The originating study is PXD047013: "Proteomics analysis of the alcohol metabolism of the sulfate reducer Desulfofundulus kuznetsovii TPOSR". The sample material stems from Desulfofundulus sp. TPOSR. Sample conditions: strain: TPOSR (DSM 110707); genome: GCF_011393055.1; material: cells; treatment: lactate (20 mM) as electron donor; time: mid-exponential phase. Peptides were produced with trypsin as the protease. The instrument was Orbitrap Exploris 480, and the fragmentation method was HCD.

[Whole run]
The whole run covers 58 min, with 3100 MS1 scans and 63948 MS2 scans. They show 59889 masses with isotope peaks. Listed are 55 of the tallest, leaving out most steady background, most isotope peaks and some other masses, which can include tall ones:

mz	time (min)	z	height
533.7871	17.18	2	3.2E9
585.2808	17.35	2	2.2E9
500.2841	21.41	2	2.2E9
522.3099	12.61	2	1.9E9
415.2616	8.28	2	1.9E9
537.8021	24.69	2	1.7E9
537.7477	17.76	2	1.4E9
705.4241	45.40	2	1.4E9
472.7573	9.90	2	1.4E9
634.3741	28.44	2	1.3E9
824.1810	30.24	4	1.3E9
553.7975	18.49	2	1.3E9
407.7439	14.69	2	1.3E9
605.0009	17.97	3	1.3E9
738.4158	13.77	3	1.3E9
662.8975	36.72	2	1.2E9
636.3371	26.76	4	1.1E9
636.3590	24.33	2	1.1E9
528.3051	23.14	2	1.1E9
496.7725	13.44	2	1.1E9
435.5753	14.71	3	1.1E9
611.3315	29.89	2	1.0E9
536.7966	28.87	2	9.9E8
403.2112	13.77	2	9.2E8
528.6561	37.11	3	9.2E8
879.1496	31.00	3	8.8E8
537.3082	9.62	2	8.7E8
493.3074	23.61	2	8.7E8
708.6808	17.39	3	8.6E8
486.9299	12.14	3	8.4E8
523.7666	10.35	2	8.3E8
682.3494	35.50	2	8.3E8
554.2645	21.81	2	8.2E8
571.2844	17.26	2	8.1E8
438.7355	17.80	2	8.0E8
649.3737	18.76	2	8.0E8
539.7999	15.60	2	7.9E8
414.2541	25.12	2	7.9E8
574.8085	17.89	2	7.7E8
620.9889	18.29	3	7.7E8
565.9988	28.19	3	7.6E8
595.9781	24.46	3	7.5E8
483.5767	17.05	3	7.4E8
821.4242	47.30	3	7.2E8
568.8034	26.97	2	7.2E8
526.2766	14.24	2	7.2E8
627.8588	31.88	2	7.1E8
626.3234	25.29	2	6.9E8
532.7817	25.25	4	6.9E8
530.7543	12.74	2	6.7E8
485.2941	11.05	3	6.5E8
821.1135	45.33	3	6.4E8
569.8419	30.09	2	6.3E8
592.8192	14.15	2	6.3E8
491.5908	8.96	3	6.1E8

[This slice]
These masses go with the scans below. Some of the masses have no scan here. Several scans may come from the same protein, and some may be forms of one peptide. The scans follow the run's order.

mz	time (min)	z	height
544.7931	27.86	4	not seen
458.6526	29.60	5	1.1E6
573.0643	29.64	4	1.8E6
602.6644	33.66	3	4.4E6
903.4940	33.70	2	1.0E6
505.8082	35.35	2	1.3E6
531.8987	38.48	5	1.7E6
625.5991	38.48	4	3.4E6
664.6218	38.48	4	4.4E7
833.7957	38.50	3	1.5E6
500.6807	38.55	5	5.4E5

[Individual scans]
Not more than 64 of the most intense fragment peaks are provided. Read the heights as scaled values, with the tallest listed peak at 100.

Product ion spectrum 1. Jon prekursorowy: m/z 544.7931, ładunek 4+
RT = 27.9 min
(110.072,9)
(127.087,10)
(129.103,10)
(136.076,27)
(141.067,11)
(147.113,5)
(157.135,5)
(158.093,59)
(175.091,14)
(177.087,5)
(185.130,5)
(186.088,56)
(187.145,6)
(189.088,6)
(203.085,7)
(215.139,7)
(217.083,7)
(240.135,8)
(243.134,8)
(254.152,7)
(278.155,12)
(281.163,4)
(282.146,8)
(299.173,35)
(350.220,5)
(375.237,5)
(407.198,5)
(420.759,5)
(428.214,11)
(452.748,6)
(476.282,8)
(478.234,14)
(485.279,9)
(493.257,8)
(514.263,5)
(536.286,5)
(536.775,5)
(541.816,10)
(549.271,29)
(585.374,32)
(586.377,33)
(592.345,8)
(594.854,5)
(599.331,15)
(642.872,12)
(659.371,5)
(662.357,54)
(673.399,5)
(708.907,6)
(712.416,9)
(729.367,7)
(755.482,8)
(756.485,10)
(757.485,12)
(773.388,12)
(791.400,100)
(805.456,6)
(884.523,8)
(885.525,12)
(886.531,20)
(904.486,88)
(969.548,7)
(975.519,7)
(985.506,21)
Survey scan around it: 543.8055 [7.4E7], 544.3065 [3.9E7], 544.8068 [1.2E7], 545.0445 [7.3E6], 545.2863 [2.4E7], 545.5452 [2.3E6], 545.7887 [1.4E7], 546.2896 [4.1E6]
Peak assignments:
375.24: y3 +LSR
599.33: y5 +SH
712.42: y6 +I
420.76: y7^2 +K
969.55: y8 +E
485.28: y8^2
541.82: y9^2 +I
592.35: y10^2 +T
642.87: y11^2 +T
350.22: b3 +LVH
729.37: b6 +YDT
158.09: y1-17
476.28: y8-18^2
110.07: H immonium
136.08: Y immonium
Shortlist:
#1 LVHYDTYTTIEKISHLSR	near certain, 99%

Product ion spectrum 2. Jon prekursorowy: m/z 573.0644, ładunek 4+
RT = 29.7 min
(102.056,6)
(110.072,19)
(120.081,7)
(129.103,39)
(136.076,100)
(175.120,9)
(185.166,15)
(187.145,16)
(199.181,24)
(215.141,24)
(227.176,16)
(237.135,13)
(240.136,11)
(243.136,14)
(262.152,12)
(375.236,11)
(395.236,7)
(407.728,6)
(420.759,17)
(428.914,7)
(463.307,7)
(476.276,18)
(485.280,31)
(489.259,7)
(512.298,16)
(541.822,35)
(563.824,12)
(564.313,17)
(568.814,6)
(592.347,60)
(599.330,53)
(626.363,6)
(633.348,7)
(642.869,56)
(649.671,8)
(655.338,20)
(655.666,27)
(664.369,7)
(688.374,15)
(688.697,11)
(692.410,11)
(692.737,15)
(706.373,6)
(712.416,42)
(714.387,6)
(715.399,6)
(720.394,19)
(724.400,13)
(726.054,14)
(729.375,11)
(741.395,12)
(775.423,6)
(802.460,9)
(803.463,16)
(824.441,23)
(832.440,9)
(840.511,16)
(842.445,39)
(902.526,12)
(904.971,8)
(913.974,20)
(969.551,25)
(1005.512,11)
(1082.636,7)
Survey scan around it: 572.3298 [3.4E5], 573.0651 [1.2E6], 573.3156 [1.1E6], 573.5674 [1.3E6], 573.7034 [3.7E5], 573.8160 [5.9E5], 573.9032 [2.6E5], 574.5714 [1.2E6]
Compared with scan 1, this peptide measures about 113.09 Da heavier. Recurring here: that scan's y5, y6, y7^2, y8, y8^2, y9^2, y10^2 and y11^2. Moved by the same mass: that scan's b3 to 463.31 (b4 here), b6 to 842.45 (b7 here).
Peak assignments:
175.12: y1 +R
262.15: y2 +S
375.24: y3 +L
512.30: y4 +H
599.33: y5 +S
712.42: y6 +I
840.51: y7 +K
420.76: y7^2
969.55: y8 +E
485.28: y8^2
1082.64: y9 +I
541.82: y9^2
592.35: y10^2 +T
395.24: y10^3
642.87: y11^2 +T
428.91: y11^3
724.40: y12^2 +Y
832.44: y14^2 +DT
913.97: y15^2 +Y
655.34: y16^3 +H
726.05: y18^3 +LV
227.18: b2 +IL
463.31: b4 +VH
626.36: b5 +Y
741.40: b6 +D
842.45: b7 +T
1005.51: b8 +Y
564.31: b14^3
476.28: y8-18^2
715.40: y12-18^2
904.97: y15-18^2
824.44: b7-18
199.18: a2
568.81: precursor-17^4
187.15: internal TI-28
215.14: internal TI
237.14: internal VH
243.14: internal IE
102.06: E immonium
110.07: H immonium
136.08: Y immonium
Shortlist:
#1 ILVHYDTYTTIEKISHLSR	near certain, 99%

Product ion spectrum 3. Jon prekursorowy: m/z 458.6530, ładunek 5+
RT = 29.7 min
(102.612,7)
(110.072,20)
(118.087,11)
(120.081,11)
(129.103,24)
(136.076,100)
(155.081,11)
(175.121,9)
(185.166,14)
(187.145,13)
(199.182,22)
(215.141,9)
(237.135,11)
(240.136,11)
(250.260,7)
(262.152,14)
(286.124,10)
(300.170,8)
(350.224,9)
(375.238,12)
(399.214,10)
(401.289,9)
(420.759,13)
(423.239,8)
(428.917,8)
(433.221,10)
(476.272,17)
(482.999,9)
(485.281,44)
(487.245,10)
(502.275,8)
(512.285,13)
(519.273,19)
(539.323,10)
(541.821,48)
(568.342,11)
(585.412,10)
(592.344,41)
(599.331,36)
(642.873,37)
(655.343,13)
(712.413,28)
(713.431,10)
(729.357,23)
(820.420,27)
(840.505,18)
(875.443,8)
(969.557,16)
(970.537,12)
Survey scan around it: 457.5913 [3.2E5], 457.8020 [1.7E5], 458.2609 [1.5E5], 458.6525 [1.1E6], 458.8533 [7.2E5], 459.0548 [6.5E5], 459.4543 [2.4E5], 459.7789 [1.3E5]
Same neutral mass as scan 2, in a different charge state and at about the same time. Shared peaks include scan 2's y7^2, y8, y8^2, y9^2, y10^2, y11^2, y11^3 and y16^3.
Peak assignments:
175.12: y1 +R
262.15: y2 +S
375.24: y3 +L
599.33: y5 +SH
300.17: y5^2
712.41: y6 +I
840.51: y7 +K
420.76: y7^2
969.56: y8 +E
485.28: y8^2
541.82: y9^2 +I
592.34: y10^2 +T
642.87: y11^2 +T
428.92: y11^3
655.34: y16^3
476.27: y8-18^2
199.18: a2
187.15: internal TI-28
215.14: internal TI
237.14: internal VH
110.07: H immonium
136.08: Y immonium
Shortlist:
#1 ILVHYDTYTTIEKISHLSR	near certain, 99%

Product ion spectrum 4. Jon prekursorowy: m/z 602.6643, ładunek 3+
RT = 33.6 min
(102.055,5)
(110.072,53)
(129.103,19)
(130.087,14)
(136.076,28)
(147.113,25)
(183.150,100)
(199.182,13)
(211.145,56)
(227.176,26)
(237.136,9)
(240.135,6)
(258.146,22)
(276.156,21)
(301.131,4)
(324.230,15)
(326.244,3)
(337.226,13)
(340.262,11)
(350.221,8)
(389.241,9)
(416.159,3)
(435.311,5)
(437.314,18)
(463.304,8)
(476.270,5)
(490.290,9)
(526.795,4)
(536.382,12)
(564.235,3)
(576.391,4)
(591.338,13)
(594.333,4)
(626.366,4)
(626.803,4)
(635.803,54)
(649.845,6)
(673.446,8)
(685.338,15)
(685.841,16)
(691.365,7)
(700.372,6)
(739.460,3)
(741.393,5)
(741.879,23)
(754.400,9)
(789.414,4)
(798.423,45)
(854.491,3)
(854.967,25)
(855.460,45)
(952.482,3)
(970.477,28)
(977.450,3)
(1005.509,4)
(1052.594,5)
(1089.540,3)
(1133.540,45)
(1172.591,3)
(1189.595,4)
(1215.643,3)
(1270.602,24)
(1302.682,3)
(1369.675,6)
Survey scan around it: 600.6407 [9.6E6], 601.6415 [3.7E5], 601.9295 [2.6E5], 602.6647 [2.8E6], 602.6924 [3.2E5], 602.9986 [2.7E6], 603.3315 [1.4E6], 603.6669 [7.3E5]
Peak assignments:
147.11: y1 +K
276.16: y2 +E
389.24: y3 +I
490.29: y4 +T
591.34: y5 +T
754.40: y6 +Y
970.48: y8 +DT
1133.54: y9 +Y
1270.60: y10 +H
635.80: y10^2
1369.68: y11 +V
685.34: y11^2
741.88: y12^2 +L
798.42: y13^2 +I
854.97: y14^2 +L
211.15: b2 +PL
324.23: b3 +I
437.31: b4 +L
536.38: b5 +V
673.45: b6 +H
337.23: b6^2
476.27: b8^2 +YD
526.80: b9^2 +T
1215.64: b10 +Y
129.10: y1-18
130.09: y1-17
258.15: y2-18
237.14: y4-17^2
626.80: y10-18^2
789.41: y13-18^2
649.85: b11-18^2
700.37: b12-18^2
183.15: a2
199.18: internal LI-28
227.18: internal LI
301.13: internal HY
326.24: internal ILV
340.26: internal LIL
350.22: internal LVH
416.16: internal HYD
463.30: internal ILVH
102.06: E immonium
110.07: H immonium
136.08: Y immonium
685.84: y11^2 13C
Shortlist:
#1 PLILVHYDTYTTIEK	near certain, 99%

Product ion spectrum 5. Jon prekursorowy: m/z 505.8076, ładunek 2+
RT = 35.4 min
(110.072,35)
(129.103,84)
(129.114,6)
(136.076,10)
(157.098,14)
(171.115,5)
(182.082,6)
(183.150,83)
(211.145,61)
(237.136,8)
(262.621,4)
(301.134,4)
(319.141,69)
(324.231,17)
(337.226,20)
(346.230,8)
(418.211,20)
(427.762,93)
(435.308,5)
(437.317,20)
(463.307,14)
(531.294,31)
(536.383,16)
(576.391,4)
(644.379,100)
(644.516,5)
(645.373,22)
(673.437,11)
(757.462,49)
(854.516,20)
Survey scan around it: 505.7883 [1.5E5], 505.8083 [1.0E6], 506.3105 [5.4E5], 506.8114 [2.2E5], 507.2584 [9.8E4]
Peak assignments:
182.08: y1 +Y
319.14: y2 +H
418.21: y3 +V
531.29: y4 +L
644.38: y5 +I
757.46: y6 +L
854.52: y7 +P
427.76: y7^2
157.10: b2 +GV
129.10: a2
183.15: internal PL-28
211.15: internal PL
237.14: internal VH
324.23: internal PLI
437.32: internal PLIL
463.31: internal ILVH
536.38: internal PLILV
673.44: internal PLILVH
110.07: H immonium
136.08: Y immonium
Shortlist:
#1 GVPLILVHY	near certain, 99%

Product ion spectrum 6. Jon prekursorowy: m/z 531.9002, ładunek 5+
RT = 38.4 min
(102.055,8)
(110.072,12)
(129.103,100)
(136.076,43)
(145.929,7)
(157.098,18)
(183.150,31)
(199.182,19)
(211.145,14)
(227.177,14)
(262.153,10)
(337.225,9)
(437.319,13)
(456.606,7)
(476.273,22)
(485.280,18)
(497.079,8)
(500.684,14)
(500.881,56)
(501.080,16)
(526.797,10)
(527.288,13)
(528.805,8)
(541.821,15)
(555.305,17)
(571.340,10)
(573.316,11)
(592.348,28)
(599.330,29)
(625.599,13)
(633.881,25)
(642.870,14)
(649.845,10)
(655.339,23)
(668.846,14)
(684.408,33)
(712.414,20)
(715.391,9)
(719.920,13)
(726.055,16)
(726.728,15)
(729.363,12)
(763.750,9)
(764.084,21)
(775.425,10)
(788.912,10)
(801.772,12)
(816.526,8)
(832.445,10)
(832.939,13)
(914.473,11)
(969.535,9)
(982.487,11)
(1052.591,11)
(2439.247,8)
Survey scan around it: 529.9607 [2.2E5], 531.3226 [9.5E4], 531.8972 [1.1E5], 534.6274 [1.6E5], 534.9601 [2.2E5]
Relative to scan 3, the neutral mass is about 366.24 Da heavier. The peaks in common include that scan's y2, y5, y6, y8^2, y9^2, y10^2, y11^2 and y16^3.
Peak assignments:
262.15: y2 +SR
599.33: y5 +SHL
712.41: y6 +I
485.28: y8^2 +EK
541.82: y9^2 +I
592.35: y10^2 +T
642.87: y11^2 +T
832.45: y14^2 +DTY
655.34: y16^3 +HY
726.06: y18^3 +LV
763.75: y19^3 +I
500.68: y21^5 +PL
157.10: b2 +GV
715.39: b19^3
476.27: y8-18^2
129.10: a2
183.15: internal PL-28
199.18: internal LI-28
211.15: internal PL
227.18: internal LI
102.06: E immonium
110.07: H immonium
136.08: Y immonium
764.08: y19^3 13C
832.94: y14^2 13C
Shortlist:
#1 GVPLILVHYDTYTTIEKISHLSR	near certain, 99%

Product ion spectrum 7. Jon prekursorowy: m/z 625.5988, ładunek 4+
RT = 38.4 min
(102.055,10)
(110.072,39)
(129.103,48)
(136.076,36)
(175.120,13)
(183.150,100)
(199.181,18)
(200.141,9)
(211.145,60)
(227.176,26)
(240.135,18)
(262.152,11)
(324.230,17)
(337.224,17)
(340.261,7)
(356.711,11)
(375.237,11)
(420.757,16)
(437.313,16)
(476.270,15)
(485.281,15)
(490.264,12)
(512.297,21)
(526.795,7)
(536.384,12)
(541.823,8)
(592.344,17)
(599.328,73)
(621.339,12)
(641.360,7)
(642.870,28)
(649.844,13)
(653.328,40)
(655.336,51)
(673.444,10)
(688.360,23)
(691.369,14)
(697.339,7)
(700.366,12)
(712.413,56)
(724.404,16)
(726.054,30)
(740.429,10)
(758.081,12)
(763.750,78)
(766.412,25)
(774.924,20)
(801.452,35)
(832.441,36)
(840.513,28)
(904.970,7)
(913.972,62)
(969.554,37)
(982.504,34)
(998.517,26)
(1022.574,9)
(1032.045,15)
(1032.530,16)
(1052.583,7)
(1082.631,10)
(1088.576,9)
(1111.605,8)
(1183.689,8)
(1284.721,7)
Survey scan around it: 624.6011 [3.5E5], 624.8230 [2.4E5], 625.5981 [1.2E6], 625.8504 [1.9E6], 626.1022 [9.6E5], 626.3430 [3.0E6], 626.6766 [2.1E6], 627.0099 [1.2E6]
Against scan 6, this peptide measures about 156.10 Da lighter. The two peak together, so the shorter may have broken off the longer in the ion source. Shared peaks include that scan's y8^2, y9^2, y10^2, y11^2, y14^2, y16^3, y18^3 and y19^3.
Peak assignments:
175.12: y1 +R
262.15: y2 +S
375.24: y3 +L
512.30: y4 +H
599.33: y5 +S
712.41: y6 +I
356.71: y6^2
840.51: y7 +K
420.76: y7^2
969.55: y8 +E
485.28: y8^2
1082.63: y9 +I
541.82: y9^2
1183.69: y10 +T
592.34: y10^2
1284.72: y11 +T
642.87: y11^2
724.40: y12^2 +Y
774.92: y13^2 +T
832.44: y14^2 +D
913.97: y15^2 +Y
982.50: y16^2 +H
655.34: y16^3
1032.05: y17^2 +V
688.36: y17^3
1088.58: y18^2 +L
726.05: y18^3
763.75: y19^3 +I
801.45: y20^3 +L
211.15: b2 +PL
324.23: b3 +I
437.31: b4 +L
536.38: b5 +V
673.44: b6 +H
337.22: b6^2
476.27: b8^2 +YD
1052.58: b9 +T
526.80: b9^2
766.41: y13-17^2
904.97: y15-18^2
649.84: b11-18^2
700.37: b12-18^2
183.15: a2
621.34: precursor-17^4
199.18: internal LI-28
227.18: internal LI
340.26: internal LIL
102.06: E immonium
110.07: H immonium
136.08: Y immonium
Shortlist:
#1 PLILVHYDTYTTIEKISHLSR	near certain, 99%

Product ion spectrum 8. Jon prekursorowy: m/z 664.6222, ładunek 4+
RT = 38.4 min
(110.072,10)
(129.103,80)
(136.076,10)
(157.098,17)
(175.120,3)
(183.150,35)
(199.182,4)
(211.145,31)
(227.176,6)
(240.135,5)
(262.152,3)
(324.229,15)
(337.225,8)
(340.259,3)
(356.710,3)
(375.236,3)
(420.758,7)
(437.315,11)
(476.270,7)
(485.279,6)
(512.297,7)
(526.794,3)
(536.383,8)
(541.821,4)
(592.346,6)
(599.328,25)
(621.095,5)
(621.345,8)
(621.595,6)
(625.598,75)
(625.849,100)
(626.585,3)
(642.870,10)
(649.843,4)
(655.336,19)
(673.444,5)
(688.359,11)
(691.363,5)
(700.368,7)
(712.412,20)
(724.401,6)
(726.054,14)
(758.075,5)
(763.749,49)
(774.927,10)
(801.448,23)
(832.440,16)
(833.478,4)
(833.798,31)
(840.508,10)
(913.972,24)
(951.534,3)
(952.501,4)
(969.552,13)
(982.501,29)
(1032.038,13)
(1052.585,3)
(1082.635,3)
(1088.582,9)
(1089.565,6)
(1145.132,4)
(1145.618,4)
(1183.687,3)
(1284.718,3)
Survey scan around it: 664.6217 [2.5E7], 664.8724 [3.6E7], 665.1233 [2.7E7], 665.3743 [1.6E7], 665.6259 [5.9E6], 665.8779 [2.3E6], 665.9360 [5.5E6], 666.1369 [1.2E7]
The same neutral mass as scan 6, at another charge and at about the same time. The peaks in common include that scan's y8^2, y9^2, y10^2, y11^2, y14^2, y16^3, y18^3 and y19^3.
Peak assignments:
175.12: y1 +R
262.15: y2 +S
375.24: y3 +L
512.30: y4 +H
599.33: y5 +S
712.41: y6 +I
356.71: y6^2
840.51: y7 +K
420.76: y7^2
969.55: y8 +E
485.28: y8^2
1082.64: y9 +I
541.82: y9^2
1183.69: y10 +T
592.35: y10^2
642.87: y11^2 +T
724.40: y12^2 +Y
774.93: y13^2 +T
832.44: y14^2 +D
913.97: y15^2 +Y
982.50: y16^2 +H
655.34: y16^3
1032.04: y17^2 +V
688.36: y17^3
1088.58: y18^2 +L
726.05: y18^3
763.75: y19^3 +I
801.45: y20^3 +L
833.80: y21^3 +P
625.60: y21^4
157.10: b2 +GV
951.53: y8-18
476.27: y8-18^2
129.10: a2
183.15: internal PL-28
199.18: internal LI-28
211.15: internal PL
227.18: internal LI
324.23: internal PLI
340.26: internal LIL
437.32: internal PLIL
536.38: internal PLILV
673.44: internal PLILVH
110.07: H immonium
136.08: Y immonium
625.85: y21^4 13C
Shortlist:
#1 GVPLILVHYDTYTTIEKISHLSR	near certain, 99%

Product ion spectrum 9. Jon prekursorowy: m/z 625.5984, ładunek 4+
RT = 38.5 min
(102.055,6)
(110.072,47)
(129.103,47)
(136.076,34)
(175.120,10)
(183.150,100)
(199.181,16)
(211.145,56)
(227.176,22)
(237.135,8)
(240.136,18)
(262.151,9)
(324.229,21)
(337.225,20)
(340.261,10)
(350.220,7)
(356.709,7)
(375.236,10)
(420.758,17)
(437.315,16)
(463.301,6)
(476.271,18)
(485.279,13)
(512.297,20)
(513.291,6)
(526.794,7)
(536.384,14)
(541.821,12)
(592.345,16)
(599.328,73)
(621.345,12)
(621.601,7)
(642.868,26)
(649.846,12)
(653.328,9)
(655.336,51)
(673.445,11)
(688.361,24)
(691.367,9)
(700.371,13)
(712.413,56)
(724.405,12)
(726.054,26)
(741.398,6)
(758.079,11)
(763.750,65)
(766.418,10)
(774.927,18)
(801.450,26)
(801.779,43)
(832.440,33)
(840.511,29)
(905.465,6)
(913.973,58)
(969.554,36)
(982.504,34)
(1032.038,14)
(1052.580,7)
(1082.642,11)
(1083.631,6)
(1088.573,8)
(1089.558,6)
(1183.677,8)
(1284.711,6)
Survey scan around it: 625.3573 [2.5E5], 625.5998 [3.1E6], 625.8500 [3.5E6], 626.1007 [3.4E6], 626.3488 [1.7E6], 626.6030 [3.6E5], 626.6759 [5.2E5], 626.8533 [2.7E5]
Same precursor as scan 7 and at about the same time. The peaks in common include scan 7's y16^2, y16^3, y17^2, y17^3, y18^2, y18^3, y19^3 and y20^3.
Peak assignments:
175.12: y1 +R
262.15: y2 +S
375.24: y3 +L
512.30: y4 +H
599.33: y5 +S
712.41: y6 +I
356.71: y6^2
840.51: y7 +K
420.76: y7^2
969.55: y8 +E
485.28: y8^2
1082.64: y9 +I
541.82: y9^2
1183.68: y10 +T
592.35: y10^2
642.87: y11^2 +T
724.41: y12^2 +Y
774.93: y13^2 +T
832.44: y14^2 +D
913.97: y15^2 +Y
982.50: y16^2 +H
655.34: y16^3
1032.04: y17^2 +V
688.36: y17^3
1088.57: y18^2 +L
726.05: y18^3
763.75: y19^3 +I
801.45: y20^3 +L
211.15: b2 +PL
324.23: b3 +I
437.32: b4 +L
536.38: b5 +V
673.45: b6 +H
337.23: b6^2
476.27: b8^2 +YD
1052.58: b9 +T
526.79: b9^2
766.42: y13-17^2
905.47: y15-17^2
649.85: b11-18^2
700.37: b12-18^2
183.15: a2
621.35: precursor-17^4
199.18: internal LI-28
227.18: internal LI
237.14: internal VH
340.26: internal LIL
350.22: internal LVH
463.30: internal ILVH
102.06: E immonium
110.07: H immonium
136.08: Y immonium
621.60: precursor-17^4 13C
801.78: y20^3 13C
Shortlist:
#1 PLILVHYDTYTTIEKISHLSR	near certain, 99%

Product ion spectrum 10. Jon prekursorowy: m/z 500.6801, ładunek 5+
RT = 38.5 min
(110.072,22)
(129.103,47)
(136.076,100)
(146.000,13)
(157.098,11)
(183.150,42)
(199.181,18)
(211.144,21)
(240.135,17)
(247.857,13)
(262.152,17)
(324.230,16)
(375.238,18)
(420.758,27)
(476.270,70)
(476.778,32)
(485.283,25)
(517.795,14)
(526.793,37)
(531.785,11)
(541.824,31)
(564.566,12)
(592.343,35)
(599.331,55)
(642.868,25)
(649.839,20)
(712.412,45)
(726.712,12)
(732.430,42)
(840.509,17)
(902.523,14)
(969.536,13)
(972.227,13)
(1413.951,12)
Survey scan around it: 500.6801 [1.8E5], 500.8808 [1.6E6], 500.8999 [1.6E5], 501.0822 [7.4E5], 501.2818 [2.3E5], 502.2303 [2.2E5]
Same neutral mass as scan 9, in a different charge state and at about the same time. The peaks in common include scan 9's y6, y7, y7^2, y8, y8^2, y9^2, y10^2 and y11^2.
Peak assignments:
262.15: y2 +SR
375.24: y3 +L
599.33: y5 +SH
712.41: y6 +I
840.51: y7 +K
420.76: y7^2
969.54: y8 +E
485.28: y8^2
541.82: y9^2 +I
592.34: y10^2 +T
642.87: y11^2 +T
211.14: b2 +PL
324.23: b3 +I
476.27: b8^2
526.79: b9^2 +T
517.80: b9-18^2
649.84: b11-18^2
183.15: a2
110.07: H immonium
136.08: Y immonium
Shortlist:
#1 PLILVHYDTYTTIEKISHLSR	near certain, 99%

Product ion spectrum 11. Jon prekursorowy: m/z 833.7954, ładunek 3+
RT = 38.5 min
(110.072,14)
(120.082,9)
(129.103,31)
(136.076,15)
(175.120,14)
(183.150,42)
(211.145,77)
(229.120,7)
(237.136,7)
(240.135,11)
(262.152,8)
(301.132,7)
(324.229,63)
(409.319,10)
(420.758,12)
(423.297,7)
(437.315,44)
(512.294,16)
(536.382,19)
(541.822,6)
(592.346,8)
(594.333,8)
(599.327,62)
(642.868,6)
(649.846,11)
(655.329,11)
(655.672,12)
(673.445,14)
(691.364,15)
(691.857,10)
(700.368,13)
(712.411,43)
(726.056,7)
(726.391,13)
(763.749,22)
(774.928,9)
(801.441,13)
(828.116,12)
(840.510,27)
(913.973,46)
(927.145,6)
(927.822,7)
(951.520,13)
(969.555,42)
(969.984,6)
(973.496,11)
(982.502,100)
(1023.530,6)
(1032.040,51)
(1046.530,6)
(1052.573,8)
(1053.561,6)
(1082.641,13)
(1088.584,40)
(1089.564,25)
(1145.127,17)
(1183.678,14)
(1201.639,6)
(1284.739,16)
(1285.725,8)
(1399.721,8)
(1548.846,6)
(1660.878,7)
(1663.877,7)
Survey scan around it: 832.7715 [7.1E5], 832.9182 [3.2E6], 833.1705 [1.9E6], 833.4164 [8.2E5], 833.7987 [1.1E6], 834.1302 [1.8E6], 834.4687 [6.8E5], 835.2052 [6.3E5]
Same neutral mass as scan 9, at another charge and at about the same time. Recurring here: scan 9's y13^2, y15^2, y16^2, y17^2, y18^2, y18^3, y19^3 and y20^3.
Peak assignments:
175.12: y1 +R
262.15: y2 +S
512.29: y4 +HL
599.33: y5 +S
712.41: y6 +I
840.51: y7 +K
420.76: y7^2
969.56: y8 +E
1082.64: y9 +I
541.82: y9^2
1183.68: y10 +T
592.35: y10^2
1284.74: y11 +T
642.87: y11^2
1548.85: y13 +TY
774.93: y13^2
1663.88: y14 +D
913.97: y15^2 +Y
982.50: y16^2 +H
1032.04: y17^2 +V
1088.58: y18^2 +L
726.06: y18^3
1145.13: y19^2 +I
763.75: y19^3
801.44: y20^3 +L
211.15: b2 +PL
324.23: b3 +I
437.32: b4 +L
536.38: b5 +V
673.45: b6 +H
951.52: b8 +YD
1052.57: b9 +T
973.50: y16-18^2
1023.53: y17-17^2
649.85: b11-18^2
1399.72: b12-18
700.37: b12-18^2
183.15: a2
409.32: a4
828.12: precursor-17^3
237.14: internal VH
301.13: internal HY
110.07: H immonium
136.08: Y immonium
726.39: y18^3 13C
Shortlist:
#1 PLILVHYDTYTTIEKISHLSR	near certain, 99%

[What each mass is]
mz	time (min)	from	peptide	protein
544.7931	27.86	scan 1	LVHYDTYTTIEKISHLSR	DRTGG domain-containing protein (A0A1M6EMC6)
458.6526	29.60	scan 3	ILVHYDTYTTIEKISHLSR	DRTGG domain-containing protein (A0A1M6EMC6)
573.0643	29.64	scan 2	ILVHYDTYTTIEKISHLSR	DRTGG domain-containing protein (A0A1M6EMC6)
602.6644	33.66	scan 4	PLILVHYDTYTTIEK	DRTGG domain-containing protein (A0A1M6EMC6)
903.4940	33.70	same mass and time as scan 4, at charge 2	PLILVHYDTYTTIEK	DRTGG domain-containing protein (A0A1M6EMC6)
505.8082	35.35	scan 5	GVPLILVHY	DRTGG domain-containing protein (A0A1M6EMC6)
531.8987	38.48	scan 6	GVPLILVHYDTYTTIEKISHLSR	DRTGG domain-containing protein (A0A1M6EMC6)
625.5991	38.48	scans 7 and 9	PLILVHYDTYTTIEKISHLSR	DRTGG domain-containing protein (A0A1M6EMC6)
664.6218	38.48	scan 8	GVPLILVHYDTYTTIEKISHLSR	DRTGG domain-containing protein (A0A1M6EMC6)
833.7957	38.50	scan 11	PLILVHYDTYTTIEKISHLSR	DRTGG domain-containing protein (A0A1M6EMC6)
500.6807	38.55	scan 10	PLILVHYDTYTTIEKISHLSR	DRTGG domain-containing protein (A0A1M6EMC6)

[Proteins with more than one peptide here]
- Scans 1, 2, 3, 4, 5, 6, 7, 8, 9, 10 and 11: 6 peptides of DRTGG domain-containing protein (SAMN02745219_01242, A0A1M6EMC6, Desulfofundulus thermosubterraneus). These scans cover residues 296-318 of its 349 residues.